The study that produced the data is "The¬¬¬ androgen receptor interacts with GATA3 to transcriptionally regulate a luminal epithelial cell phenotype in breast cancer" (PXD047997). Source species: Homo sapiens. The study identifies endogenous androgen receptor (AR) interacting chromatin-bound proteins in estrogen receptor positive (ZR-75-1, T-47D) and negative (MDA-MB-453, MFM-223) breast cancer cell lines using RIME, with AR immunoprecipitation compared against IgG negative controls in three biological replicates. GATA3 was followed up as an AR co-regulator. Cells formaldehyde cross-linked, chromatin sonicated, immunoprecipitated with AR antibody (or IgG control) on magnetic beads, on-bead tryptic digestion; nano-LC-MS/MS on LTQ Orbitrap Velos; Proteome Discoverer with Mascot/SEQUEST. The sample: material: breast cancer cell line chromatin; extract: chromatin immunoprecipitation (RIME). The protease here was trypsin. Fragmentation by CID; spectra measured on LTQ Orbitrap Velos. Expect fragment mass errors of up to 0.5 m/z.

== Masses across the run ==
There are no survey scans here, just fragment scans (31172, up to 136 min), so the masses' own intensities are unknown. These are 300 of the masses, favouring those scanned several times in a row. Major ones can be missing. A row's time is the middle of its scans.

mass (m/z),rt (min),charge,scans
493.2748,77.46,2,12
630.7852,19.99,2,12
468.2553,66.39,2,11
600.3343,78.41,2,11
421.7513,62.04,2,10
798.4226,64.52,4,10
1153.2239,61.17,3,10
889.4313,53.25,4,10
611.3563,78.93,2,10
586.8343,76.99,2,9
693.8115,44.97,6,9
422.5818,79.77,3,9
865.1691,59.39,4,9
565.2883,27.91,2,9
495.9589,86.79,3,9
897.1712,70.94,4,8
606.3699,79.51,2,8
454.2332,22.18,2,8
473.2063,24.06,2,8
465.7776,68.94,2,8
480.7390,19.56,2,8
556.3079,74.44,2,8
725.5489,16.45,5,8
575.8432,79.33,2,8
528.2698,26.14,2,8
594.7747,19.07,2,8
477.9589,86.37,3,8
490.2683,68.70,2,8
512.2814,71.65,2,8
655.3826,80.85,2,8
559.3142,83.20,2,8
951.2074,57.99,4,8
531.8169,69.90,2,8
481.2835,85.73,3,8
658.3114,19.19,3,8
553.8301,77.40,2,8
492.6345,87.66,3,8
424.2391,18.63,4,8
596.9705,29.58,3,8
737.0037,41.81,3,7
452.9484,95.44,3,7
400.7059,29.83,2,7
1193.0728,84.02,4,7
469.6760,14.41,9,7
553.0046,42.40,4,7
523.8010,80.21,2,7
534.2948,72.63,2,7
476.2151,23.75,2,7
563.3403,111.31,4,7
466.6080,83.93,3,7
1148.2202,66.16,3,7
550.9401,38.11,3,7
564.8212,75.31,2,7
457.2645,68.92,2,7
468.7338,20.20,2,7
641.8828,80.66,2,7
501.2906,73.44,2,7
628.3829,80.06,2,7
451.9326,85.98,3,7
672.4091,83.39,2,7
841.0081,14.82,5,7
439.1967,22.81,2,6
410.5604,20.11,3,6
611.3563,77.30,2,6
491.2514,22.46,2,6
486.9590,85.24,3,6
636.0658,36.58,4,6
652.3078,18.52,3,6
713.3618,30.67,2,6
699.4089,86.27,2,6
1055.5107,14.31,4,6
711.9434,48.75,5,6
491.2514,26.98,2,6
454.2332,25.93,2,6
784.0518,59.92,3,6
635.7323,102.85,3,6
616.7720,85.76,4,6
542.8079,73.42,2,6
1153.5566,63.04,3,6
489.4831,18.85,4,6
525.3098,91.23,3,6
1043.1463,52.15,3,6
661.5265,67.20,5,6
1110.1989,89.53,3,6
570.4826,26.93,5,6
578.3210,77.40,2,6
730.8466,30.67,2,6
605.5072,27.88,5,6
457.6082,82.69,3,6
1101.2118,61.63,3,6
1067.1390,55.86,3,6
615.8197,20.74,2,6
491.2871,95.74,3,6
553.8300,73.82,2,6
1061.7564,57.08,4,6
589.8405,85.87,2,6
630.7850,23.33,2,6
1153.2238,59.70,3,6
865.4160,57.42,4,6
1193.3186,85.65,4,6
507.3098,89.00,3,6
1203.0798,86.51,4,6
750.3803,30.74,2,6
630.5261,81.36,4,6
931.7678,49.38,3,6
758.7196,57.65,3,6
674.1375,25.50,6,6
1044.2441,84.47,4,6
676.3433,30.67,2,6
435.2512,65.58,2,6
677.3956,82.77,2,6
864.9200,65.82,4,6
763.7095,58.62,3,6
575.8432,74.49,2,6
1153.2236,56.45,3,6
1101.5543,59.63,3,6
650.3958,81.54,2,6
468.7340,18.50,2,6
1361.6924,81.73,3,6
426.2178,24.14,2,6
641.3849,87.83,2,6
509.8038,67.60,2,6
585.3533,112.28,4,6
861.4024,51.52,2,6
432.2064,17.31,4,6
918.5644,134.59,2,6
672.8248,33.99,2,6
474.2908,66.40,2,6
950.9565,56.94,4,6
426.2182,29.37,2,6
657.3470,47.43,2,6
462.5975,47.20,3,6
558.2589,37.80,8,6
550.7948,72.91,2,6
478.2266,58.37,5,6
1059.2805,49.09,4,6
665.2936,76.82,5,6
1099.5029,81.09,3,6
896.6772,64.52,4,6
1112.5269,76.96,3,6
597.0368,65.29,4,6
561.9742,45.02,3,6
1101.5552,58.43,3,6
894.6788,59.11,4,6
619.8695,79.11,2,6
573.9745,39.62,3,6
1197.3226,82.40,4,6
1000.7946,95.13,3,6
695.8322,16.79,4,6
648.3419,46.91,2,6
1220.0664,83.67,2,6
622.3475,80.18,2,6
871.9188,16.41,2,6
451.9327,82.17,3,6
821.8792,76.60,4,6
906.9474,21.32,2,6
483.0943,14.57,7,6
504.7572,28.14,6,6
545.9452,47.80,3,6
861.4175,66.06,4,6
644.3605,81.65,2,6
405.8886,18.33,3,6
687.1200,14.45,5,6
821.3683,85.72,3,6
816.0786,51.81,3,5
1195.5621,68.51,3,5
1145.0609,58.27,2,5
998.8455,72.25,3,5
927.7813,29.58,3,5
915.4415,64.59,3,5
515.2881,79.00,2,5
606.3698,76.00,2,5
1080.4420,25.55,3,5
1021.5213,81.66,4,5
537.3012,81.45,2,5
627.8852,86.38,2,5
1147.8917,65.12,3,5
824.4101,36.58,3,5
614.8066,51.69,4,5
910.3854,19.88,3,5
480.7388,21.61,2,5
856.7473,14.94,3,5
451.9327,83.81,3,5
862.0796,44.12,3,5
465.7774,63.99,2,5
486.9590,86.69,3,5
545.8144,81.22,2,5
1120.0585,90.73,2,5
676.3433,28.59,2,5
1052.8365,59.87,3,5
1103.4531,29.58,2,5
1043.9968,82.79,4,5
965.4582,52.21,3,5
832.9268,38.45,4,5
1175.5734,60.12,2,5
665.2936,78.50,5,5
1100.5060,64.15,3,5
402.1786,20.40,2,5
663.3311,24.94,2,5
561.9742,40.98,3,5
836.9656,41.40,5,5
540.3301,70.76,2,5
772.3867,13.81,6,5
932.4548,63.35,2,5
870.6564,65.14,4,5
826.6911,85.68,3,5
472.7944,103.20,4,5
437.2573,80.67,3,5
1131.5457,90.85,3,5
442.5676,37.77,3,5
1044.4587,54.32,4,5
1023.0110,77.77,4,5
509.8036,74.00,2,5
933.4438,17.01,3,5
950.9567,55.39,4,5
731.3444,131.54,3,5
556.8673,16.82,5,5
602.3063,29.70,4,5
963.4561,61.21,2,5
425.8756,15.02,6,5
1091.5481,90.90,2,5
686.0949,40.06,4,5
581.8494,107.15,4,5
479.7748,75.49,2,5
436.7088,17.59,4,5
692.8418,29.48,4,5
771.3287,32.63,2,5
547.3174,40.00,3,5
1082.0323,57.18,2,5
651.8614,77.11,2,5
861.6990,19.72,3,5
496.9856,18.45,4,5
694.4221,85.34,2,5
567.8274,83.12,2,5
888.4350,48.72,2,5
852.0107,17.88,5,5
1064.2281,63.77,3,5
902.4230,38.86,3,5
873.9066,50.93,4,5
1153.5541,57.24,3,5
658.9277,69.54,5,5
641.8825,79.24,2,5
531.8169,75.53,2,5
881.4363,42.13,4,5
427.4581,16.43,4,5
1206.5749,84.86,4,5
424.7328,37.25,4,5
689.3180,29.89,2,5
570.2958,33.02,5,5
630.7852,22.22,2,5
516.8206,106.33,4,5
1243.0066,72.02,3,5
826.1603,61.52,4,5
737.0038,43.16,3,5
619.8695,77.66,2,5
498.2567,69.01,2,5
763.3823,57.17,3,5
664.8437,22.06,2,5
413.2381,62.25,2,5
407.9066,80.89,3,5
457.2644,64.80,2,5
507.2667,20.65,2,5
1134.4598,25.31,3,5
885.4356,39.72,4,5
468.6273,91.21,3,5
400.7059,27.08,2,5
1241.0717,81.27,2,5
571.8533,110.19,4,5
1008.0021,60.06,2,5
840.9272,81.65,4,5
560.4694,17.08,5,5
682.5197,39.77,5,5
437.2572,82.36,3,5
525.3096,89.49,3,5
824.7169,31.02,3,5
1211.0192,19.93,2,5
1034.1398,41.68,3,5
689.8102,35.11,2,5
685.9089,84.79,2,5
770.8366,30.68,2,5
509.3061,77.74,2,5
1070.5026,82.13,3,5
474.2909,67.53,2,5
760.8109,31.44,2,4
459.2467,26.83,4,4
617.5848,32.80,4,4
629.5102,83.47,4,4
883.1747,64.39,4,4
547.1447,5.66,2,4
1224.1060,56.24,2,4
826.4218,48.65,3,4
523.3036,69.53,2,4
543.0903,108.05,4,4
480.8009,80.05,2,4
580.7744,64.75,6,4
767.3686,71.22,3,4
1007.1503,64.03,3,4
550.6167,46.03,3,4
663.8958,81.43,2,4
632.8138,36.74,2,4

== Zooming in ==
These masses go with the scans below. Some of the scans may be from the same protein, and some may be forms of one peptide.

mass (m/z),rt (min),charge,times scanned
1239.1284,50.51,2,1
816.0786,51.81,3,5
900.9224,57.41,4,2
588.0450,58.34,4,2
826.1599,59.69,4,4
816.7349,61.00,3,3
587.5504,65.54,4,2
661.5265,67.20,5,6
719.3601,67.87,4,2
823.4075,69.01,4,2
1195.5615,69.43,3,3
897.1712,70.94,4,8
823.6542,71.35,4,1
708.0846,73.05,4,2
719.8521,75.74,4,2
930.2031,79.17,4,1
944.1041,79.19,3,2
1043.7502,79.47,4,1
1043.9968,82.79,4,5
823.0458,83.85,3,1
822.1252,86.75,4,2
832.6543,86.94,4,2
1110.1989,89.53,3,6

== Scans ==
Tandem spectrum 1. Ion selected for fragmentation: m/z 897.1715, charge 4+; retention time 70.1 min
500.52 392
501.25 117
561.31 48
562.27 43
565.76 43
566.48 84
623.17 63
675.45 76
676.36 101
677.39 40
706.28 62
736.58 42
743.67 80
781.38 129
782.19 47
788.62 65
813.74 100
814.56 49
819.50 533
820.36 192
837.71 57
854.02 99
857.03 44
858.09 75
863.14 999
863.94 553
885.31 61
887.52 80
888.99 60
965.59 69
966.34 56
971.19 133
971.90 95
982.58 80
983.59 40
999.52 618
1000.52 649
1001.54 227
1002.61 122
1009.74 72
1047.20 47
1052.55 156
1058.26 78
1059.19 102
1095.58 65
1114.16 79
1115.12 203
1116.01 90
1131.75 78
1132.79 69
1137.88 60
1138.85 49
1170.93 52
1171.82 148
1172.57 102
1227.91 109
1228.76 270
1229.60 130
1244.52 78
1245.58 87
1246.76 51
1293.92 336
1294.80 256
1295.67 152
Assignment: ADAQQN[Deamidated]KFN[Deamidated]KDQQSAFYEILNMPNLNEEQR, probability 5% or ADAQQ[Deamidated]N[Deamidated]KFNKDQQSAFYEILNMPNLNEEQR, probability 5% or ADAQ[Deamidated]QN[Deamidated]KFNKDQQSAFYEILNMPNLNEEQR, probability 5% or ADAQQN[Deamidated]KFNKDQQ[Deamidated]SAFYEILNMPNLNEEQR, probability 5%
Source protein: Immunoglobulin G-binding protein A (spa, P38507, Staphylococcus aureus), a common contaminant, if the peptide is right
Identified fragments for the first candidate: 863.14 b22 3+; 999.52 y8; 819.50 b21 3+; 500.52 y8 2+; 1293.92 b22 2+; 1228.76 b21 2+; 1115.12 b19 2+; 1052.55 b27 3+; 1171.82 b20 2+; 971.19 b25 3+; 1245.58 b11-NH3; 675.45 y5; 1246.76 b11-NH3 isotope; 561.31 y4

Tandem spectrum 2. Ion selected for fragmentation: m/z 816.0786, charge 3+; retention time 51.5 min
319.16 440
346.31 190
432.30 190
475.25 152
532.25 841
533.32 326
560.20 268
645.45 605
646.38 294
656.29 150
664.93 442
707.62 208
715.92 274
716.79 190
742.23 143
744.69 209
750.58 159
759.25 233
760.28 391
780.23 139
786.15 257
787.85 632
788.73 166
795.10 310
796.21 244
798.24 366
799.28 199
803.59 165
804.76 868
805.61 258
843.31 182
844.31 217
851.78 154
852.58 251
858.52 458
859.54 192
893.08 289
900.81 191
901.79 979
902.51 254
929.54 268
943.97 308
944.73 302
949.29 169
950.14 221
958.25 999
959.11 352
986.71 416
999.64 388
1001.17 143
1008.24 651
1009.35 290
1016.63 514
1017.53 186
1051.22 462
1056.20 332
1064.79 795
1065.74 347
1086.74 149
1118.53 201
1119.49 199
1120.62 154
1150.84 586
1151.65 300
Assignment: NGFIQSLKDDPSQSANVLGEAQK, probability 99%
Source protein: Immunoglobulin G-binding protein A (spa, P38507, Staphylococcus aureus), a common contaminant
Identified fragments: 958.25 b18 2+; 901.79 b17 2+; 532.25 y5; 1064.79 y20 2+; 1008.24 y19 2+; 645.45 y6; 1150.84 b22 2+; 1016.63 y10; 1051.22 b20 2+; 858.52 y8; 664.93 y13 2+; 319.16 b3; 986.71 b19 2+; 760.28 b7; 533.32 y5 isotope; 795.10 b15 2+; 943.97 y18 2+; 646.38 y6 isotope; 715.92 b13 2+; 560.20 b5 or b10 2+; 929.54 y9; 786.15 b15-H2O 2+; 759.25 b14 2+ or y21 3+; 844.31 y16 2+; 744.69 y7; 1118.53 b10; 859.54 y8 isotope; 900.81 y17 2+; 346.31 y3; 432.30 b4; 1017.53 y10 isotope; 750.58 b14-H2O 2+; 475.25 y4; 1086.74 b21 2+; 780.23 y15 2+

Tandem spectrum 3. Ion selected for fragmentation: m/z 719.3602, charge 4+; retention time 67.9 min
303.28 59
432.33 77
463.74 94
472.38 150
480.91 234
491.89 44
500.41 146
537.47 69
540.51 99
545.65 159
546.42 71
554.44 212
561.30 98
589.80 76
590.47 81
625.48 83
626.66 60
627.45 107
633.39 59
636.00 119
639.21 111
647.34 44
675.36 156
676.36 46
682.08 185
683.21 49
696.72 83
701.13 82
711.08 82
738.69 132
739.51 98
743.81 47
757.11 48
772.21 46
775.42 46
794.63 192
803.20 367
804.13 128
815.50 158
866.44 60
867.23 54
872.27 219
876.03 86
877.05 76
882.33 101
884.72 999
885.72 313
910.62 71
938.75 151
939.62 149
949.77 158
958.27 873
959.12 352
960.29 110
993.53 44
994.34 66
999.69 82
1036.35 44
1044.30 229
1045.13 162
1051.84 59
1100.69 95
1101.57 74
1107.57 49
Assignment: FNKEQQNAFYEILHLPNLNEEQR, probability 99%
Source protein: Immunoglobulin G-binding protein A (spa, P38507, Staphylococcus aureus), a common contaminant
Identified fragments: 884.72 y14 2+; 958.27 y15 2+; 803.20 y13 2+; 480.91 b8 2+; 1044.30 b17 2+; 554.44 b9 2+; 682.08 y11 2+; 675.36 y5; 938.75 b15 2+; 500.41 y8 2+; 738.69 y12 2+; 636.00 b10 2+; 639.21 y15 3+; 882.33 b14 2+; 561.30 y4; 1100.69 b18 2+; 625.48 y10 2+; 999.69 y8; 432.33 y3; 303.28 y2; 1107.57 b9; 757.11 b12 2+; 775.42 b6; 676.36 y5 isotope; 647.34 b5; 993.53 y16 2+

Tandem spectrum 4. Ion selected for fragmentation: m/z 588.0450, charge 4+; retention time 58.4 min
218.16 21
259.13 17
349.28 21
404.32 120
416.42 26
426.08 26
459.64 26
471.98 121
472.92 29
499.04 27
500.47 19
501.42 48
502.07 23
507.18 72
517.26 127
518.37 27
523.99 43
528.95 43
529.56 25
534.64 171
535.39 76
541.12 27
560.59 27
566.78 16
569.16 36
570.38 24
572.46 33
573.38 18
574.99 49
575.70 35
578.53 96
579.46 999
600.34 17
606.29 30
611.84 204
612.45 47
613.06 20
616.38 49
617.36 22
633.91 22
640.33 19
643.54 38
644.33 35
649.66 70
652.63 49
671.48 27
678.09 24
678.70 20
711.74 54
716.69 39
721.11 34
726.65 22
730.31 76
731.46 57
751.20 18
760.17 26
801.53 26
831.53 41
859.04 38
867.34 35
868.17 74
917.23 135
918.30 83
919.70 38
Assignment: N[Deamidated]GFIQSLKDDPSQSTNVLGEAK, probability 65% or NGFIQSLKDDPSQ[Deamidated]STNVLGEAK, probability 15%
Source protein: Immunoglobulin G-binding protein A (spa, P38507, Staphylococcus aureus), a common contaminant, if the peptide is right
Identified fragments for the first candidate: 917.23 b17 2+; 517.26 y5; 404.32 y4; 730.31 y7; 616.38 y6; 831.53 y8; 518.37 y5 isotope; 617.36 y6 isotope; 218.16 y2

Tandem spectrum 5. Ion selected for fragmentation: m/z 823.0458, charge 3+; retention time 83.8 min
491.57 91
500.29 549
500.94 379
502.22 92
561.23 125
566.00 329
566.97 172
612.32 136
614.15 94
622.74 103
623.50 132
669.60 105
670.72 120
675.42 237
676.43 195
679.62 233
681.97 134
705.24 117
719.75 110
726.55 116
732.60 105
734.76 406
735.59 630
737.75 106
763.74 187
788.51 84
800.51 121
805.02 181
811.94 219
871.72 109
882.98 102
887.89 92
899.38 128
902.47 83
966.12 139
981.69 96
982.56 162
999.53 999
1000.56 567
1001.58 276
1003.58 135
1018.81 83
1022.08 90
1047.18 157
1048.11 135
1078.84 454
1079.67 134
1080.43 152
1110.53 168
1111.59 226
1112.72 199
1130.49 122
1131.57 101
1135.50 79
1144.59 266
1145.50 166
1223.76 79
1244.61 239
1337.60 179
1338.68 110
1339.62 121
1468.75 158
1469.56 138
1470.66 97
Assignment: DQQS[Formyl]AFYEILNMPNLNEEQR, probability 80%
Source protein: Immunoglobulin G-binding protein A (spa, P38507, Staphylococcus aureus), a common contaminant, if the peptide is right
Identified fragments: 999.53 y8; 1000.56 y8 isotope; 500.29 y8 2+; 734.76 b12 2+; 566.00 y9 2+; 1244.61 y10; 675.42 y5; 679.62 y11 2+; 1337.60 b11; 1110.53 b9; 1468.75 b12; 1469.56 b12 isotope; 612.32 b10 2+; 561.23 y4; 1130.49 y9; 800.51 y13 2+; 705.24 b6; 1338.68 b11 isotope; 669.60 b11 2+; 622.74 y10 2+; 1131.57 y9 isotope; 788.51 y6; 1018.81 b17 2+; 902.47 y7; 1223.76 b10

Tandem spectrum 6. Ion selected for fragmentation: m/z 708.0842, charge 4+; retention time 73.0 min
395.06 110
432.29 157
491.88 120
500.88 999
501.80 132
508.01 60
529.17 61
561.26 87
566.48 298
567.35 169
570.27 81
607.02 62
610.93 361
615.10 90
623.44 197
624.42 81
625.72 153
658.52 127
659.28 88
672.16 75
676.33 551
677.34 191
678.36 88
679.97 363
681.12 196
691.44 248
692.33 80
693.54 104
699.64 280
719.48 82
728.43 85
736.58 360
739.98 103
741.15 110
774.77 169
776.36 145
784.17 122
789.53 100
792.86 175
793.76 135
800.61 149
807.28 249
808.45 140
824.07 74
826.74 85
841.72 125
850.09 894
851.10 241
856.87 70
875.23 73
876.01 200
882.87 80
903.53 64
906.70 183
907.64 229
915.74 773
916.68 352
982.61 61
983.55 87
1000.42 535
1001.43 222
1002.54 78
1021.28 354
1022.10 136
Assignment: FNKDQQSAFYEILNMPNLN[Deamidated]EEQR, probability 95%
Source protein: Immunoglobulin G-binding protein A (spa, P38507, Staphylococcus aureus), a common contaminant
Identified fragments: 500.88 y8 2+; 850.09 b14 2+; 915.74 b15 2+; 676.33 y5; 1000.42 y8; 679.97 y11 2+ or b11 2+; 736.58 y12 2+ or b12 2+; 1021.28 b17 2+; 566.48 y9 2+; 1001.43 y8 isotope; 623.44 y10 2+; 677.34 y5 isotope; 792.86 b13 2+; 432.29 y3; 789.53 y6; 561.26 y4; 856.87 y21 3+; 903.53 y7

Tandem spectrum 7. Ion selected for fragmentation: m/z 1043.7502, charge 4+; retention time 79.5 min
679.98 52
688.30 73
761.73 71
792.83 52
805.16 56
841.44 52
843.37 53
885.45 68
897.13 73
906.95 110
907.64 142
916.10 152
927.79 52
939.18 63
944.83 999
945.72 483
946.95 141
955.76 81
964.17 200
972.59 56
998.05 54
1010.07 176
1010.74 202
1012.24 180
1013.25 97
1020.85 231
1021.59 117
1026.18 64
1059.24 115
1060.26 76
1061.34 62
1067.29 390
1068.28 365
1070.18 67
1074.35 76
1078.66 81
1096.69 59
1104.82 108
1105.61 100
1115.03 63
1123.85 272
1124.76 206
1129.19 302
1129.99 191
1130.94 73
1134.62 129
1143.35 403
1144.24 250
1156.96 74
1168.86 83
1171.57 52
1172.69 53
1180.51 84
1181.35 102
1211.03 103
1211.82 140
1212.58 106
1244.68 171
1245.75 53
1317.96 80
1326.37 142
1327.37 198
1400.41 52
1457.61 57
Assignment: ADNNFNKEQQNAFYEILNMPNLNEEQRN[Deamidated]GFIQSLK, probability 50% or ADNNFNKEQQNAFYEILNMPN[Deamidated]LNEEQRNGFIQSLK, probability 10% or ADNNFNKEQQNAFYEILNMPNLN[Deamidated]EEQRNGFIQSLK, probability 10% or ADNNFNKEQQNAFYEILNMPNLNEEQ[Deamidated]RNGFIQSLK, probability 5%
Source protein: Immunoglobulin G-binding protein A (spa, P38507, Staphylococcus aureus), a common contaminant, if the peptide is right
Identified fragments for the first candidate: 944.83 y16 2+; 1143.35 b19 2+; 1067.29 y18 2+; 1123.85 y19 2+ or y28 3+; 1020.85 b17 2+; 964.17 b16 2+; 1010.07 y17 2+; 1244.68 y21 2+; 1326.37 y22 2+; 907.64 y8 or b15 2+; 1180.51 y20 2+

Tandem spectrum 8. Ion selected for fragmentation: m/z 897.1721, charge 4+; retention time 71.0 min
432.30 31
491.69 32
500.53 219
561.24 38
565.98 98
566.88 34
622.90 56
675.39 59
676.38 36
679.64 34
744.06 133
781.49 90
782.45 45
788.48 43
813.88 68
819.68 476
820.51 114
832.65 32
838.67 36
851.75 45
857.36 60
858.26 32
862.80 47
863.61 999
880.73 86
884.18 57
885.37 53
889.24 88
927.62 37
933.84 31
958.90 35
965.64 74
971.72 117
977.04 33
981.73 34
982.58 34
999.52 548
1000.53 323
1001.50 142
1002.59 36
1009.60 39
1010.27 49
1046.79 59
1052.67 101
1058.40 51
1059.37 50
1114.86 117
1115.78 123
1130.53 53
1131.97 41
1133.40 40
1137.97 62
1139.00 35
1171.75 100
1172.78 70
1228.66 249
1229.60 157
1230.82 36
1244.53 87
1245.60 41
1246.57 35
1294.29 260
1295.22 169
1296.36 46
Assignment: ADAQQN[Deamidated]KFN[Deamidated]KDQQSAFYEILNMPNLNEEQR, probability 10% or ADAQ[Deamidated]QN[Deamidated]KFNKDQQSAFYEILNMPNLNEEQR, probability 5% or ADAQQ[Deamidated]N[Deamidated]KFNKDQQSAFYEILNMPNLNEEQR, probability 5% or ADAQ[Deamidated]QNKFN[Deamidated]KDQQSAFYEILNMPNLNEEQR, probability 5%
Source protein: Immunoglobulin G-binding protein A (spa, P38507, Staphylococcus aureus), a common contaminant, if the peptide is right
Identified fragments for the first candidate: 999.52 y8; 819.68 b21 3+; 1000.53 y8 isotope; 1294.29 b22 2+; 1228.66 b21 2+; 500.53 y8 2+; 744.06 b19 3+; 1114.86 b19 2+; 1171.75 b20 2+; 565.98 y9 2+; 781.49 b20 3+; 1244.53 y10; 675.39 y5; 788.48 y6; 561.24 y4; 432.30 y3

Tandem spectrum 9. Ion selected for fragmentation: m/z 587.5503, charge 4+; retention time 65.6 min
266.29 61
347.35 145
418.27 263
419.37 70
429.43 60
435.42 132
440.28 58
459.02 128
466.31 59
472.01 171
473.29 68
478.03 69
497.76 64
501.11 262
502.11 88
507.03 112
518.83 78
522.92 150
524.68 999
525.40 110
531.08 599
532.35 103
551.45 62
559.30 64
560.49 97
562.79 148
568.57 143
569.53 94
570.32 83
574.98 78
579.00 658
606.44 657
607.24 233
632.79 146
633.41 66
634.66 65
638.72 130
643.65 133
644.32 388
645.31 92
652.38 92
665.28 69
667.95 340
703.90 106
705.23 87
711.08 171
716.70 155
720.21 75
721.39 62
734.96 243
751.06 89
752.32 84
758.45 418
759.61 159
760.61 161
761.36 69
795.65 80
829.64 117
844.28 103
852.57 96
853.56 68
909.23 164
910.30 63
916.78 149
Assignment: N[Deamidated]GFIQSLKDDPSQSANLLAEAK, probability 90% or NGFIQ[Deamidated]SLKDDPSQSANLLAEAK, probability 5%
Source protein: Immunoglobulin G-binding protein A (spa, P38507, Staphylococcus aureus), a common contaminant
Identified fragments for the first candidate: 531.08 y5; 758.45 y7; 644.32 y6; 418.27 y4; 909.23 b17 2+; 759.61 y7 isotope; 716.70 b13 2+; 522.92 y10 2+; 347.35 y3; 459.02 y9 2+; 829.64 y8; 560.49 b10 2+; 852.57 b16 2+; 652.38 b12 2+; 645.31 y6 isotope; 751.06 b14-H2O 2+; 795.65 b15 2+; 419.37 y4 isotope; 266.29 y5 2+

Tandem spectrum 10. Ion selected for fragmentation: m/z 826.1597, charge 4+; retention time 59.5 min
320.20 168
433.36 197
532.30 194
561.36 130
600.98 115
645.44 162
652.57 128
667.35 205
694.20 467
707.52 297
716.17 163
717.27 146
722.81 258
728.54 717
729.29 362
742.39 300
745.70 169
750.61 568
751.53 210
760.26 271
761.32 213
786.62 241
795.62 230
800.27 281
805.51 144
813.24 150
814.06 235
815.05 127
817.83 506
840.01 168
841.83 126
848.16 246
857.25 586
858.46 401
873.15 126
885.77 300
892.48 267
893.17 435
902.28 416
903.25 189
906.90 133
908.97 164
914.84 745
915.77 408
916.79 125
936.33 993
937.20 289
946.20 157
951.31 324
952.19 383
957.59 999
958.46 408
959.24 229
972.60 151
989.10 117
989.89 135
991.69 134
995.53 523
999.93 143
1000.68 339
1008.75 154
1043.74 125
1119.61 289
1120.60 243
Assignment: N[Deamidated]GFIQSLKDDPSQSANVLGEAQKLN[Deamidated]DSQAPK, probability 65% or N[Deamidated]GFIQSLKDDPSQSANVLGEAQKLNDSQ[Deamidated]APK, probability 15% or N[Deamidated]GFIQSLKDDPSQSANVLGEAQ[Deamidated]KLNDSQAPK, probability 15%
Source protein: Immunoglobulin G-binding protein A (spa, P38507, Staphylococcus aureus), a common contaminant
Identified fragments for the first candidate: 957.59 y27 3+; 936.33 y18 2+; 914.84 y26 3+; 728.54 y21 3+; 857.25 y16 2+; 750.61 y14 2+; 902.28 b17 2+; 885.77 y25 3+; 742.39 y7-H2O; 1119.61 b10; 800.27 y15 2+; 760.26 y7; 892.48 y17 2+; 1120.60 b10 isotope; 795.62 b15 2+; 667.35 y19 3+; 433.36 b4; 320.20 b3; 645.44 y6; 999.93 y19 2+; 561.36 b5; 652.57 b12 2+; 1043.74 y20 2+; 600.98 y11 2+

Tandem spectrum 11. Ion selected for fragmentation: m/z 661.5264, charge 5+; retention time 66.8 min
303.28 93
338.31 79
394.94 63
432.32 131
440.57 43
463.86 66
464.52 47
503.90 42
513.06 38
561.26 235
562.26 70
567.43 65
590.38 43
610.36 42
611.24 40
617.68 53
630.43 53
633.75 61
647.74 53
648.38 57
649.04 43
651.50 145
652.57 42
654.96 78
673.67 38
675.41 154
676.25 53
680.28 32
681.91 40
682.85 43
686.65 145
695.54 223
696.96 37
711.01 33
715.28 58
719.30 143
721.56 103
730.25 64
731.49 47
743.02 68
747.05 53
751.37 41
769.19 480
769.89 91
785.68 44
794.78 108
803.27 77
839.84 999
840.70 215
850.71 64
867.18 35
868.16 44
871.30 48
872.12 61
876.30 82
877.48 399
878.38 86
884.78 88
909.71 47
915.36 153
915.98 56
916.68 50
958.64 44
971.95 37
Assignment: ADNKFNKEQQN[Deamidated]AFYEILHLPNLNEEQR, probability 25% or ADN[Deamidated]KFNKEQQNAFYEILHLPNLNEEQR, probability 20% or ADNKFN[Deamidated]KEQQNAFYEILHLPNLNEEQR, probability 20% or ADNKFNKEQ[Deamidated]QNAFYEILHLPNLNEEQR, probability 15%
Source protein: Immunoglobulin G-binding protein A (spa, P38507, Staphylococcus aureus), a common contaminant, if the peptide is right
Identified fragments for the first candidate: 839.84 b21 3+; 769.19 b13 2+; 877.48 b22 3+; 561.26 y4; 695.54 b12 2+; 675.41 y5; 915.36 b15 2+ or b23 3+; 432.32 y3; 303.28 y2; 884.78 y14 2+; 562.26 y4 isotope; 676.25 y5 isotope

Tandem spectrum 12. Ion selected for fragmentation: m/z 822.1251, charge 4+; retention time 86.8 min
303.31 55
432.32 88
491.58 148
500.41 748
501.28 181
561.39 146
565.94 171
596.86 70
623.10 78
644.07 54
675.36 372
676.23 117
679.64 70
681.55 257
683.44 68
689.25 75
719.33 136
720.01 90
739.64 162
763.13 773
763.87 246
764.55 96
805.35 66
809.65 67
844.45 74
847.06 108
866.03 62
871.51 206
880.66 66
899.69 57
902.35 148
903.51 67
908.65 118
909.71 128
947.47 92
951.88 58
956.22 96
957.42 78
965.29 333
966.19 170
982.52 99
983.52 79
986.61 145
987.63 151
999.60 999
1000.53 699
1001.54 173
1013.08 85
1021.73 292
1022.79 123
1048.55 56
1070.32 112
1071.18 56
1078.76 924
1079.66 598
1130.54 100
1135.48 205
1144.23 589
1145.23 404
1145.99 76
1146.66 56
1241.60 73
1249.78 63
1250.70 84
Assignment: ADN[Deamidated]NFNKEQQN[Deamidated]AFYEILNMPNLNEEQR, probability 10% or ADNN[Deamidated]FNKEQQN[Deamidated]AFYEILNMPNLNEEQR, probability 10% or ADNNFN[Deamidated]KEQQN[Deamidated]AFYEILNMPNLNEEQR, probability 10% or ADNNFNKEQQ[Deamidated]N[Deamidated]AFYEILNMPNLNEEQR, probability 10%
Source protein: Immunoglobulin G-binding protein A (spa, P38507, Staphylococcus aureus), a common contaminant, if the peptide is right
Identified fragments for the first candidate: 999.60 y8; 1078.76 b18 2+; 500.41 y8 2+; 1000.53 y8 isotope; 1144.23 b19 2+; 675.36 y5; 965.29 b16 2+; 1021.73 b17 2+; 565.94 y9 2+; 902.35 y7; 561.39 y4; 908.65 b15 2+ or y22 3+; 676.23 y5 isotope; 1130.54 y9; 432.32 y3; 623.10 y10 2+; 679.64 y11 2+; 903.51 y7 isotope; 805.35 b7; 1249.78 b21 2+; 1048.55 y17 2+; 303.31 y2

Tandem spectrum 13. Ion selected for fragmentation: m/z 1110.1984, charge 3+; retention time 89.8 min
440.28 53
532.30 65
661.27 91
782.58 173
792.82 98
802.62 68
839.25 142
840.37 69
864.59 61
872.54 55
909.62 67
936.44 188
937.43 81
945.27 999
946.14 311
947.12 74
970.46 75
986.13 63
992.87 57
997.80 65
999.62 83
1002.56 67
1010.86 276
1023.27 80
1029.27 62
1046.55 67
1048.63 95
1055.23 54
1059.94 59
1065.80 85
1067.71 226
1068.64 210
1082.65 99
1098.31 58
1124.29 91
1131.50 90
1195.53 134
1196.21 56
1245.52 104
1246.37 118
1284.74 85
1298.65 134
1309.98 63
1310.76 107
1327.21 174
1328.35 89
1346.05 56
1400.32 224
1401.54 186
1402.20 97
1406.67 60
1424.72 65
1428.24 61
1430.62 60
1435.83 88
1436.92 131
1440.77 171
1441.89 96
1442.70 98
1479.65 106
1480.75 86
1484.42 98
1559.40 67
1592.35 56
Assignment: DQQSAFYEILNMPNLNEEQ[Deamidated]RN[Deamidated]GFIQSLK, probability 30% or DQQSAFYEILNMPN[Deamidated]LNEEQRN[Deamidated]GFIQSLK, probability 25% or DQQSAFYEILNMPNLN[Deamidated]EEQRN[Deamidated]GFIQSLK, probability 15% or DQQSAFYEILNMPNLNEEQRN[Deamidated]GFIQ[Deamidated]SLK, probability 10%
Source protein: Immunoglobulin G-binding protein A (spa, P38507, Staphylococcus aureus), a common contaminant, if the peptide is right
Identified fragments for the first candidate: 945.27 y16 2+; 1010.86 y17 2+; 1067.71 y18 2+; 1400.32 y23 2+; 1440.77 b12; 1195.53 b10; 1479.65 y25 2+; 1245.52 y21 2+; 1082.65 b9; 792.82 y7; 1441.89 b12 isotope; 1124.29 y19 2+; 1435.83 y24 2+

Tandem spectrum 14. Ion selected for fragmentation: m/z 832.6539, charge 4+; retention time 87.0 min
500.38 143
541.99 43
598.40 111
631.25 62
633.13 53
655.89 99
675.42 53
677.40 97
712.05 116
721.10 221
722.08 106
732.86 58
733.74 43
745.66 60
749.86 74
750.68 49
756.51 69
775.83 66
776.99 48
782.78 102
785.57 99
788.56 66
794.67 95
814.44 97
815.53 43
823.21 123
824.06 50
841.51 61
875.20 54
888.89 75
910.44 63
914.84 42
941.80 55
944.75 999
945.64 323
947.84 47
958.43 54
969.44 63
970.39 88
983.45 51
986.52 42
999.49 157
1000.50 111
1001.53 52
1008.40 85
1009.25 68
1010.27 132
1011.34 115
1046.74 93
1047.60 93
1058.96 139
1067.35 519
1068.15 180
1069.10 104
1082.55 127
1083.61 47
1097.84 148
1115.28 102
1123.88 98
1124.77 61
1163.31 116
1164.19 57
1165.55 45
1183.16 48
Assignment: DQQSAFYEILNMPNLNEEQRN[Deamidated]GFIQSLK, probability 60% or DQQSAFYEILNMPNLN[Deamidated]EEQRNGFIQSLK, probability 10% or DQQSAFYEILNMPNLNEEQRNGFIQ[Deamidated]SLK, probability 5% or DQQSAFYEILNMPNLNEEQ[Deamidated]RNGFIQSLK, probability 5%
Source protein: Immunoglobulin G-binding protein A (spa, P38507, Staphylococcus aureus), a common contaminant, if the peptide is right
Identified fragments for the first candidate: 944.75 y16 2+; 1067.35 y18 2+; 1010.27 y17 2+; 1082.55 b9; 1123.88 y19 2+ or b19-H2O 2+; 677.40 b6; 969.44 b8; 1083.61 b9 isotope

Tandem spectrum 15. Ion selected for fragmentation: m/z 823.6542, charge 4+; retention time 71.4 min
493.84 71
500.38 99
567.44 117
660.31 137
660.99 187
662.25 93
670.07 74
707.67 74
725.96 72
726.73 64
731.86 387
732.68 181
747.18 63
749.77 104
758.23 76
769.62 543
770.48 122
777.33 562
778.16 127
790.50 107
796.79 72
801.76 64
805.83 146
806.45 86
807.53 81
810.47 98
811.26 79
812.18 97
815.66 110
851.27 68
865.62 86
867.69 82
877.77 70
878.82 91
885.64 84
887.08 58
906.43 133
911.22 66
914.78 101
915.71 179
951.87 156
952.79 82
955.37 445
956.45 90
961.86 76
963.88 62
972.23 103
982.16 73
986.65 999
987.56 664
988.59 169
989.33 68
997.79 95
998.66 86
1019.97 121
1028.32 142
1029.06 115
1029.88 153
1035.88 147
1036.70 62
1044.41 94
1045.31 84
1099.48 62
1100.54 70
Assignment: ADN[Deamidated]KFNKEQQN[Deamidated]AFYEILHLPNLTEEQR, probability 20% or ADNKFN[Deamidated]KEQQN[Deamidated]AFYEILHLPNLTEEQR, probability 20% or ADNKFNKEQQ[Deamidated]N[Deamidated]AFYEILHLPNLTEEQR, probability 10% or ADNKFNKEQ[Deamidated]QN[Deamidated]AFYEILHLPNLTEEQR, probability 10%
Source protein: Immunoglobulin G-binding protein A (spa, P38507, Staphylococcus aureus), a common contaminant, if the peptide is right
Identified fragments for the first candidate: 986.65 y8; 987.56 y8 isotope; 769.62 b13 2+ or b19 3+; 731.86 b18 3+ or y12 2+; 915.71 b15 2+; 951.87 y15 2+; 660.31 b11 2+; 972.23 b16 2+; 1044.41 y17 2+; 662.25 y5; 493.84 y8 2+; 1099.48 y9

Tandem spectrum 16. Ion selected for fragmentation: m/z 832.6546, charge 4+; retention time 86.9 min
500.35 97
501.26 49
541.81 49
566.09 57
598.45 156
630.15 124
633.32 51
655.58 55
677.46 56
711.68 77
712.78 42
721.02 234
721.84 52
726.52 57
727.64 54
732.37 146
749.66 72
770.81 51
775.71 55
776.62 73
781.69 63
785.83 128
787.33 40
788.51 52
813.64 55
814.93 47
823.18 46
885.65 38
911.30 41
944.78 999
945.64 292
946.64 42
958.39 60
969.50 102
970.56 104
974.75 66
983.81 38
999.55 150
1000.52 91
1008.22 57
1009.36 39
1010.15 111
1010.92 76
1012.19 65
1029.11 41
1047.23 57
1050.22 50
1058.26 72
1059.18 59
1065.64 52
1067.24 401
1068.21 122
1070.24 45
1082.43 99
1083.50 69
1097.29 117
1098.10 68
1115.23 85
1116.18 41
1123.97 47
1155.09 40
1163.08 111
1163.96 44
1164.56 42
Assignment: DQQSAFYEILNMPNLNEEQRN[Deamidated]GFIQSLK, probability 35% or DQQSAFYEILNMPN[Deamidated]LNEEQRNGFIQSLK, probability 20% or DQQSAFYEILNMPNLN[Deamidated]EEQRNGFIQSLK, probability 5%
Source protein: Immunoglobulin G-binding protein A (spa, P38507, Staphylococcus aureus), a common contaminant, if the peptide is right
Identified fragments for the first candidate: 944.78 y16 2+; 1067.24 y18 2+; 721.02 b12 2+; 598.45 b10 2+; 630.15 y16 3+; 1010.15 y17 2+; 969.50 b8; 1082.43 b9; 1083.50 b9 isotope

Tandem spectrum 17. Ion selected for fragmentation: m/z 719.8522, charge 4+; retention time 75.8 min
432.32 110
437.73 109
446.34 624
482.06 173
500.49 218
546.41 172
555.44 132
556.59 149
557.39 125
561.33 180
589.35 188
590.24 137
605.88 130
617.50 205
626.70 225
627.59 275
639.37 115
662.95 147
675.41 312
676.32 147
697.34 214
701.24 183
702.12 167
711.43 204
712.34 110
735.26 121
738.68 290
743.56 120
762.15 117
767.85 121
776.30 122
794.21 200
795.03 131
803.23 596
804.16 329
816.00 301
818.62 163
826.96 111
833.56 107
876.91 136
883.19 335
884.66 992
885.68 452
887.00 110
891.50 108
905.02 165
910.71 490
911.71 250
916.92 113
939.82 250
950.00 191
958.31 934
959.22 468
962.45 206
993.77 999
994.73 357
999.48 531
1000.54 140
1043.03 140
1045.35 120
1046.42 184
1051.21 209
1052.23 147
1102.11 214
Assignment: FN[Deamidated]KEQQN[Deamidated]AFYEILHLPNLNEEQR, probability 45% or FNKEQ[Deamidated]QN[Deamidated]AFYEILHLPNLNEEQR, probability 25% or FNKEQQ[Deamidated]N[Deamidated]AFYEILHLPNLNEEQR, probability 20%
Source protein: Immunoglobulin G-binding protein A (spa, P38507, Staphylococcus aureus), a common contaminant
Identified fragments for the first candidate: 993.77 y16 2+; 884.66 y14 2+; 958.31 y15 2+; 446.34 b7 2+; 803.23 y13 2+; 999.48 y8; 910.71 y22 3+; 883.19 b14 2+; 675.41 y5; 816.00 b20 3+; 738.68 y12 2+; 939.82 b15 2+; 1051.21 y17 2+; 962.45 b8; 701.24 b11 2+ or y17 3+; 561.33 y4; 676.32 y5 isotope; 1000.54 y8 isotope; 555.44 b9 2+; 776.30 b6; 1045.35 b17 2+; 432.32 y3; 891.50 b7

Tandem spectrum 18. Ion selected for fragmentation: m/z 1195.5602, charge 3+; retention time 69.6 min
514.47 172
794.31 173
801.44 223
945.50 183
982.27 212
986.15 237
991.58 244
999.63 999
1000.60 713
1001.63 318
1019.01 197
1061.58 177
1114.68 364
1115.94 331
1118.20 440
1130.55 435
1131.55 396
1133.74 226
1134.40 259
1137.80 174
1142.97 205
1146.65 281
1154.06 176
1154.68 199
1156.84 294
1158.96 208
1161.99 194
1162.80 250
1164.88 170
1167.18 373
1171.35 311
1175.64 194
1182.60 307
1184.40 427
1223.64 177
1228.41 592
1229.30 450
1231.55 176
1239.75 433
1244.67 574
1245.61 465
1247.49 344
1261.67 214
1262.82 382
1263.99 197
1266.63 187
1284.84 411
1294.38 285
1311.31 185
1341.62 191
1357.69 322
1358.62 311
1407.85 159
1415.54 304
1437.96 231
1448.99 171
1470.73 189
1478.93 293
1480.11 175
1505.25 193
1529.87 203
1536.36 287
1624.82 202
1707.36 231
Assignment: ADAQQNKFN[Deamidated]KDQQSAFYEILNMPNLNEEQR, probability 25% or ADAQQNKFNKDQQ[Deamidated]SAFYEILNMPNLNEEQR, probability 25% or ADAQQNKFNKDQ[Deamidated]QSAFYEILNMPNLNEEQR, probability 20% or ADAQQN[Deamidated]KFNKDQQSAFYEILNMPNLNEEQR, probability 5%
Source protein: Immunoglobulin G-binding protein A (spa, P38507, Staphylococcus aureus), a common contaminant, if the peptide is right
Identified fragments for the first candidate: 999.63 y8; 1000.60 y8 isotope; 1228.41 b21 2+; 1244.67 y10; 1245.61 y10 isotope; 1130.55 y9; 1114.68 b19 2+; 1357.69 y11; 1358.62 y11 isotope; 1171.35 b20 2+; 1415.54 y23 2+; 1536.36 y25 2+; 1146.65 b10; 1133.74 y28 3+; 1261.67 b11; 1341.62 y22 2+; 1470.73 y12; 1137.80 b29 3+; 514.47 b5

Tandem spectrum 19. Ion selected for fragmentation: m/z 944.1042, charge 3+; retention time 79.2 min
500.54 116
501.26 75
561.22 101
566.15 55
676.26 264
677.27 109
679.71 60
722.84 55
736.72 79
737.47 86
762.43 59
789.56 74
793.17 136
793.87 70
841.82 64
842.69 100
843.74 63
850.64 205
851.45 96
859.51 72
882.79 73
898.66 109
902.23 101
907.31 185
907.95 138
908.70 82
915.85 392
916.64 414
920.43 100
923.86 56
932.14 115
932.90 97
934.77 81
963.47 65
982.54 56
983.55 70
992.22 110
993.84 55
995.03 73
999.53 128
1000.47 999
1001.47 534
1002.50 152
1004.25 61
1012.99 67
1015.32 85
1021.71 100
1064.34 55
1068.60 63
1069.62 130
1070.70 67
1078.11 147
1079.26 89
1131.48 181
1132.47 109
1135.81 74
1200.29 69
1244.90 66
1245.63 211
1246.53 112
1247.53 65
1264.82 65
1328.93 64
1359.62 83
Assignment: FN[Deamidated]KDQQSAFYEILNMPNLN[Deamidated]EEQR, probability 40% or FNKDQ[Deamidated]QSAFYEILNMPNLN[Deamidated]EEQR, probability 20% or FNKDQQ[Deamidated]SAFYEILNMPNLN[Deamidated]EEQR, probability 20%
Source protein: Immunoglobulin G-binding protein A (spa, P38507, Staphylococcus aureus), a common contaminant
Identified fragments for the first candidate: 1000.47 y8; 1001.47 y8 isotope; 915.85 b15 2+; 676.26 y5; 1245.63 y10; 850.64 b14 2+; 1131.48 y9; 1078.11 b18 2+; 1246.53 y10 isotope; 1132.47 y9 isotope; 677.27 y5 isotope; 561.22 y4; 1021.71 b17 2+; 920.43 b8; 1359.62 b11; 679.71 y11 2+; 762.43 b6

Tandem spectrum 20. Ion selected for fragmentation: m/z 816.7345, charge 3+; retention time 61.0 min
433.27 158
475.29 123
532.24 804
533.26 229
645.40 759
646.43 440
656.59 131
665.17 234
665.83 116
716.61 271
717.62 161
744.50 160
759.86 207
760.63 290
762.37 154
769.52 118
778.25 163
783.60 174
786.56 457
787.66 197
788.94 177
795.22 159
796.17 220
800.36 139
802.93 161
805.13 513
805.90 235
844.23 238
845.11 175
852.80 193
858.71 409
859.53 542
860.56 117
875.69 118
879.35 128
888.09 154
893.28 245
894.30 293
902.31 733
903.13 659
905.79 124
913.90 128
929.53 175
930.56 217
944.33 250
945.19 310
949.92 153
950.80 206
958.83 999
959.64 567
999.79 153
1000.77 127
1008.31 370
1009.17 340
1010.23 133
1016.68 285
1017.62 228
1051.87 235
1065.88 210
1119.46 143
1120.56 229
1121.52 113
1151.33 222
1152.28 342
Compared with scan 2, this peptide measures about 1.97 Da heavier. Recurring here: that scan's y4, y5, y6, y7 and y19 2+.
Assignment: N[Deamidated]GFIQSLKDDPSQSAN[Deamidated]VLGEAQK, probability 80% or N[Deamidated]GFIQSLKDDPSQ[Deamidated]SANVLGEAQK, probability 5% or N[Deamidated]GFIQ[Deamidated]SLKDDPSQSANVLGEAQK, probability 5%
Source protein: Immunoglobulin G-binding protein A (spa, P38507, Staphylococcus aureus), a common contaminant
Identified fragments for the first candidate: 958.83 b18 2+; 532.24 y5; 645.40 y6; 902.31 b17 2+; 859.53 y8; 786.56 b15-H2O 2+; 1008.31 y19 2+; 716.61 b13 2+; 533.26 y5 isotope; 930.56 y9; 744.50 y7; 433.27 b4; 1119.46 b10; 475.29 y4; 860.56 y8 isotope

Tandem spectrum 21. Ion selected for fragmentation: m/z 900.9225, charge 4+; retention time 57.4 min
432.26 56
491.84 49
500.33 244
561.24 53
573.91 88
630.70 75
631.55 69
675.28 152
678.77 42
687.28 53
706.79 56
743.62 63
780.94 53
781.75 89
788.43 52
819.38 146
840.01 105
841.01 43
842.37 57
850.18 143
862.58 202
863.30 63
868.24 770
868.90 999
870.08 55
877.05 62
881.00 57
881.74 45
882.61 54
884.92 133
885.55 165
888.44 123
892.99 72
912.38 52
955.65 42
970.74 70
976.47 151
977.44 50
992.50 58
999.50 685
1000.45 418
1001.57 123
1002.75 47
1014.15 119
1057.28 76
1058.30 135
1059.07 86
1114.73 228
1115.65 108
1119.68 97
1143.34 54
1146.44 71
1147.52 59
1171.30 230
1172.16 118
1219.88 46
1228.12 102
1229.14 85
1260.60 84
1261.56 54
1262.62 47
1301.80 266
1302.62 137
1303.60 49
Assignment: ADAQQN[Deamidated]KFNKDQQSAFYEILNM[Oxidation]PNLNEEQR, probability 30% or ADAQQNKFN[Deamidated]KDQQSAFYEILNM[Oxidation]PNLNEEQR, probability 20% or ADAQQ[Deamidated]NKFNKDQQSAFYEILNM[Oxidation]PNLNEEQR, probability 15% or ADAQ[Deamidated]QNKFNKDQQSAFYEILNM[Oxidation]PNLNEEQR, probability 15%
Source protein: Immunoglobulin G-binding protein A (spa, P38507, Staphylococcus aureus), a common contaminant
Identified fragments for the first candidate: 868.24 b22 3+; 999.50 y8; 1000.45 y8 isotope; 1301.80 b22 2+; 500.33 y8 2+; 1114.73 b19 2+; 675.28 y5; 976.47 b25 3+; 819.38 b21 3+; 1058.30 b18 2+; 1014.15 b26 3+; 1228.12 y20 2+ or b21 2+; 573.91 b10 2+ or y9 2+; 1260.60 y10; 432.26 y3; 561.24 y4; 788.43 y6

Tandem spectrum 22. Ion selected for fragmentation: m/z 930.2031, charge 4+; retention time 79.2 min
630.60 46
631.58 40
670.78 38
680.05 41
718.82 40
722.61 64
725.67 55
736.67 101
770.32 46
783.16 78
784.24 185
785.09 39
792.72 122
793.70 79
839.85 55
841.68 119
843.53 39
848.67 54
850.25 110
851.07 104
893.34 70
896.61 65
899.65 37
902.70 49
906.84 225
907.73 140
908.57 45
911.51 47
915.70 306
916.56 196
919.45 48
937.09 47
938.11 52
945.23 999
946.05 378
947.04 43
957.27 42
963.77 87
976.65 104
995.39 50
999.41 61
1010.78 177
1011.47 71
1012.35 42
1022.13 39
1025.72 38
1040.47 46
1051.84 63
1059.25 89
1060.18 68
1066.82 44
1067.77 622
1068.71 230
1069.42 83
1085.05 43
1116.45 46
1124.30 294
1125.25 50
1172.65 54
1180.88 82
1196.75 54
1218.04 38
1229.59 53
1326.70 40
Relative to scan 6, the neutral mass is about 888.48 Da heavier. Shared peaks include that scan's b14 2+ and b15 2+. Shifted by that mass, divided by the ion's charge: that scan's y8 2+ to 945.23 (y16 2+ here), y9 2+ to 1010.78 (y17 2+ here), y10 2+ to 1067.77 (y18 2+ here).
Assignment: FNKDQQSAFYEILNMPNLNEEQRN[Deamidated]GFIQ[Deamidated]SLK, probability 60% or FNKDQQSAFYEILNMPNLN[Deamidated]EEQRN[Deamidated]GFIQSLK, probability 15% or FNKDQQSAFYEILNMPNLNEEQ[Deamidated]RN[Deamidated]GFIQSLK, probability 10% or FNKDQQSAFYEILNMPNLN[Deamidated]EEQRNGFIQ[Deamidated]SLK, probability 5%
Source protein: Immunoglobulin G-binding protein A (spa, P38507, Staphylococcus aureus), a common contaminant
Identified fragments for the first candidate: 945.23 y16 2+; 1067.77 y18 2+; 915.70 b15 2+; 1124.30 y19 2+; 906.84 b15-H2O 2+ or b15-NH3 2+; 1010.78 y17 2+; 850.25 b14 2+; 736.67 b12 2+ or y6; 963.77 b16 2+; 1180.88 y20 2+; 896.61 y15 2+; 1229.59 b10; 919.45 b8; 1326.70 y22 2+

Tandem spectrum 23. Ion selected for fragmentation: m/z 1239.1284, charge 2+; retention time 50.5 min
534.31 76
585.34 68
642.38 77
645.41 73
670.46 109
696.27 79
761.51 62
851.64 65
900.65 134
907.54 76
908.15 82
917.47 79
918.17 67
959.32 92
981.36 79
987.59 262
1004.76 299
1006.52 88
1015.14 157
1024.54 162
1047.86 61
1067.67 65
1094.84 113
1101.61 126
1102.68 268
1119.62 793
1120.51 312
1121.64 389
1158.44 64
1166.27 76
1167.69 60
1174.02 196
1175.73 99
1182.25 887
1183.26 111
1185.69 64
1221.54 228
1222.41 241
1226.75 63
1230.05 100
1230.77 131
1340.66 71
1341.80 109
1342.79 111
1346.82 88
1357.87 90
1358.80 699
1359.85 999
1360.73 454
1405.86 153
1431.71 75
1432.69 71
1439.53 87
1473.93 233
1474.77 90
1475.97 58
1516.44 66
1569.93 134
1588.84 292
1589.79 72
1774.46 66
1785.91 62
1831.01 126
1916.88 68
Assignment: N[Deamidated]GFIQSLKDDPSQSTNVLGEAKK, probability 50% or NGFIQ[Deamidated]SLKDDPSQSTNVLGEAKK, probability 35%
Source protein: Immunoglobulin G-binding protein A (spa, P38507, Staphylococcus aureus), a common contaminant
Identified fragments for the first candidate: 1119.62 b10; 1358.80 y13; 1120.51 b10 isotope; 1004.76 b9; 1588.84 y15; 987.59 b9-NH3; 1473.93 y14; 1101.61 b10-H2O; 1342.79 y13-NH3 isotope; 1341.80 y13-NH3; 1230.05 precursor-H2O 2+; 959.32 y18 2+; 1474.77 y14 isotope; 1166.27 b22 2+; 1431.71 b13; 645.41 y6; 1589.79 y15 isotope; 1340.66 y13-H2O; 1432.69 b13 isotope; 761.51 b7

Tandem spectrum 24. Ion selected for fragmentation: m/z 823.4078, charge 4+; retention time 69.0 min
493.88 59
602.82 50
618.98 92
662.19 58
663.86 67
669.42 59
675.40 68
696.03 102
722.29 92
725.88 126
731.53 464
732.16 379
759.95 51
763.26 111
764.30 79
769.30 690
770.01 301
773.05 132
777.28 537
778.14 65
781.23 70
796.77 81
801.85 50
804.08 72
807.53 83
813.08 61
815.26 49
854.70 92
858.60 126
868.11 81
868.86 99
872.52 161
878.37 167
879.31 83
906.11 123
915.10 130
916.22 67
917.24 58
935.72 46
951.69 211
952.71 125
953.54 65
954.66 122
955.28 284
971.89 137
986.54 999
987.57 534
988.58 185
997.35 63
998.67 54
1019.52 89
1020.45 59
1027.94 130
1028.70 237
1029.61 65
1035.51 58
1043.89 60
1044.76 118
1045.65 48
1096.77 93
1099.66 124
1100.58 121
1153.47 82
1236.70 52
Assignment: ADN[Deamidated]KFNKEQQNAFYEILHLPNLTEEQR, probability 30% or ADNKFN[Deamidated]KEQQNAFYEILHLPNLTEEQR, probability 25% or ADNKFNKEQQ[Deamidated]NAFYEILHLPNLTEEQR, probability 20% or ADNKFNKEQ[Deamidated]QNAFYEILHLPNLTEEQR, probability 15%
Source protein: Immunoglobulin G-binding protein A (spa, P38507, Staphylococcus aureus), a common contaminant
Identified fragments for the first candidate: 986.54 y8; 769.30 b13 2+ or b19 3+; 987.57 y8 isotope; 731.53 b18 3+; 732.16 y12 2+; 951.69 y15 2+; 878.37 y14 2+; 971.89 b16 2+; 915.10 b15 2+; 1027.94 b17 2+; 1099.66 y9; 954.66 y23 3+; 1096.77 b18 2+; 618.98 y10 2+; 1153.47 b19 2+; 796.77 y13 2+; 675.40 y11 2+; 493.88 y8 2+; 662.19 y5; 602.82 b10 2+

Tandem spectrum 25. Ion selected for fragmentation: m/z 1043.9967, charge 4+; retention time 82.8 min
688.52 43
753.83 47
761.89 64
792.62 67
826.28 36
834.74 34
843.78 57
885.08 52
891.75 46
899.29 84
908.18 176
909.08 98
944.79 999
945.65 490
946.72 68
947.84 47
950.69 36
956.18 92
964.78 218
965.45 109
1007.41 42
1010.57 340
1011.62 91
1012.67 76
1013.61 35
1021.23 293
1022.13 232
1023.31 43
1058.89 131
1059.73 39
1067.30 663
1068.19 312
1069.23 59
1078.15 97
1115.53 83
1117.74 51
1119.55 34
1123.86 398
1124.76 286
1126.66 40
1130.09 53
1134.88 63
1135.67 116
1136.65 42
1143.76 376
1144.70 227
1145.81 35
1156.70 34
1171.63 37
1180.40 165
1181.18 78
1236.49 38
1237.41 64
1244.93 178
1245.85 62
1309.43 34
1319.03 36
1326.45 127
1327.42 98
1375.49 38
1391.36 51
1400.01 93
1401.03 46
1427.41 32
Assignment: ADN[Deamidated]NFNKEQQNAFYEILNMPNLNEEQRN[Deamidated]GFIQSLK, probability 10% or ADNN[Deamidated]FNKEQQNAFYEILNMPNLNEEQRN[Deamidated]GFIQSLK, probability 10% or ADNNFN[Deamidated]KEQQNAFYEILNMPNLNEEQRN[Deamidated]GFIQSLK, probability 10% or ADNNFNKEQQN[Deamidated]AFYEILNMPNLNEEQRN[Deamidated]GFIQSLK, probability 10%
Source protein: Immunoglobulin G-binding protein A (spa, P38507, Staphylococcus aureus), a common contaminant, if the peptide is right
Identified fragments for the first candidate: 944.79 y16 2+; 1067.30 y18 2+; 1123.86 y19 2+ or y28 3+; 1143.76 b19 2+; 1021.23 b17 2+; 964.78 b16 2+; 1244.93 y21 2+; 908.18 b15 2+; 1180.40 y20 2+; 1326.45 y22 2+; 1078.15 b18 2+; 1400.01 y23 2+; 792.62 y7; 1375.49 b12

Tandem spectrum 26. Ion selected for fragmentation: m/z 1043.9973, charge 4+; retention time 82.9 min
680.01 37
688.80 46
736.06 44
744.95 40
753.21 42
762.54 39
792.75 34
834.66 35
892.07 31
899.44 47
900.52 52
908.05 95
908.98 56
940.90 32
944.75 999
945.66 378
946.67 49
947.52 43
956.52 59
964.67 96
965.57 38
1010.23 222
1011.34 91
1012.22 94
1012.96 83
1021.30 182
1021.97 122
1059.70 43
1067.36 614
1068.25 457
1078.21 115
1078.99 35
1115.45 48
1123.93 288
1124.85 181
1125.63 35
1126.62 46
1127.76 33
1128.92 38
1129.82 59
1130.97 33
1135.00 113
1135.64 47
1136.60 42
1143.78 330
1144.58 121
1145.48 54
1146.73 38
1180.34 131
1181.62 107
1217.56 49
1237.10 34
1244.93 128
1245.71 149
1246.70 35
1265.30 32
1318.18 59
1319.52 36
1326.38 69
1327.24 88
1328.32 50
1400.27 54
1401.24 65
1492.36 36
Assignment: ADNNFNKEQQNAFYEILN[Deamidated]MPNLNEEQRN[Deamidated]GFIQSLK, probability 10% or ADN[Deamidated]NFNKEQQNAFYEILNMPNLNEEQRN[Deamidated]GFIQSLK, probability 5% or ADNN[Deamidated]FNKEQQNAFYEILNMPNLNEEQRN[Deamidated]GFIQSLK, probability 5% or ADNNFN[Deamidated]KEQQNAFYEILNMPNLNEEQRN[Deamidated]GFIQSLK, probability 5%
Source protein: Immunoglobulin G-binding protein A (spa, P38507, Staphylococcus aureus), a common contaminant, if the peptide is right
Identified fragments for the first candidate: 944.75 y16 2+; 1067.36 y18 2+; 1143.78 b19 2+; 1123.93 y19 2+ or y28 3+; 1010.23 y17 2+; 1244.93 y21 2+; 1078.21 b18 2+; 1135.00 b19-NH3 2+ or b19-H2O 2+; 1400.27 y23 2+

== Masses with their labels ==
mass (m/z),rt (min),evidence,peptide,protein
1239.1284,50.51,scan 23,N[Deamidated]GFIQSLKDDPSQSTNVLGEAKK (site uncertain),"spa of Staphylococcus aureus, a contaminant"
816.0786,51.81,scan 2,NGFIQSLKDDPSQSANVLGEAQK,"spa of Staphylococcus aureus, a contaminant"
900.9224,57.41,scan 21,ADAQQN[Deamidated]KFNKDQQSAFYEILNM[Oxidation]PNLNEEQR (site uncertain),"spa of Staphylococcus aureus, a contaminant"
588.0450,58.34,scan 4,N[Deamidated]GFIQSLKDDPSQSTNVLGEAK (uncertain),"spa of Staphylococcus aureus, a contaminant, if the peptide is right"
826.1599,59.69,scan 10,N[Deamidated]GFIQSLKDDPSQSANVLGEAQKLN[Deamidated]DSQAPK (site uncertain),"spa of Staphylococcus aureus, a contaminant"
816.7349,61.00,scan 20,N[Deamidated]GFIQSLKDDPSQSAN[Deamidated]VLGEAQK (site uncertain),"spa of Staphylococcus aureus, a contaminant"
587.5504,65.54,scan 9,N[Deamidated]GFIQSLKDDPSQSANLLAEAK (site uncertain),"spa of Staphylococcus aureus, a contaminant"
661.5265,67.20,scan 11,ADNKFNKEQQN[Deamidated]AFYEILHLPNLNEEQR (only a guess),"spa of Staphylococcus aureus, a contaminant, if the peptide is right"
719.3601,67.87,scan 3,FNKEQQNAFYEILHLPNLNEEQR,"spa of Staphylococcus aureus, a contaminant"
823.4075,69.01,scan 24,ADN[Deamidated]KFNKEQQNAFYEILHLPNLTEEQR (site uncertain),"spa of Staphylococcus aureus, a contaminant"
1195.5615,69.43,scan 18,ADAQQNKFN[Deamidated]KDQQSAFYEILNMPNLNEEQR (only a guess),"spa of Staphylococcus aureus, a contaminant, if the peptide is right"
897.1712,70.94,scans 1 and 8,ADAQQN[Deamidated]KFN[Deamidated]KDQQSAFYEILNMPNLNEEQR (only a guess),"spa of Staphylococcus aureus, a contaminant, if the peptide is right"
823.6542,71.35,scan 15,ADN[Deamidated]KFNKEQQN[Deamidated]AFYEILHLPNLTEEQR (only a guess),"spa of Staphylococcus aureus, a contaminant, if the peptide is right"
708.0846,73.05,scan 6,FNKDQQSAFYEILNMPNLN[Deamidated]EEQR,"spa of Staphylococcus aureus, a contaminant"
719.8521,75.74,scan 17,FN[Deamidated]KEQQN[Deamidated]AFYEILHLPNLNEEQR (site uncertain),"spa of Staphylococcus aureus, a contaminant"
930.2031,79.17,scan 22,FNKDQQSAFYEILNMPNLNEEQRN[Deamidated]GFIQ[Deamidated]SLK (site uncertain),"spa of Staphylococcus aureus, a contaminant"
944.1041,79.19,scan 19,FN[Deamidated]KDQQSAFYEILNMPNLN[Deamidated]EEQR (site uncertain),"spa of Staphylococcus aureus, a contaminant"
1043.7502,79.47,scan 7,ADNNFNKEQQNAFYEILNMPNLNEEQRN[Deamidated]GFIQSLK (uncertain),"spa of Staphylococcus aureus, a contaminant, if the peptide is right"
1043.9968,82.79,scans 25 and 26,ADN[Deamidated]NFNKEQQNAFYEILNMPNLNEEQRN[Deamidated]GFIQSLK (only a guess),"spa of Staphylococcus aureus, a contaminant, if the peptide is right"
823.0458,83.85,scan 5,DQQS[Formyl]AFYEILNMPNLNEEQR (uncertain),"spa of Staphylococcus aureus, a contaminant, if the peptide is right"
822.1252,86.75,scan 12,ADN[Deamidated]NFNKEQQN[Deamidated]AFYEILNMPNLNEEQR (only a guess),"spa of Staphylococcus aureus, a contaminant, if the peptide is right"
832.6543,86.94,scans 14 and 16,DQQSAFYEILNMPNLNEEQRN[Deamidated]GFIQSLK (uncertain),"spa of Staphylococcus aureus, a contaminant, if the peptide is right"
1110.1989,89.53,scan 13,DQQSAFYEILNMPNLNEEQ[Deamidated]RN[Deamidated]GFIQSLK (only a guess),"spa of Staphylococcus aureus, a contaminant, if the peptide is right"

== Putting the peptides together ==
- Scans 2, 3, 6, 9, 10, 17, 19, 20, 21, 22, 23 and 24: 9 peptides of Immunoglobulin G-binding protein A (spa, P38507, Staphylococcus aureus), a common contaminant. These scans cover residues 62-145, 181-202, 216-238 and 270-296 of its 508 residues. Scans 1, 4, 5, 7, 8, 11, 12, 13, 14, 15, 16, 18, 25 and 26 may belong here too.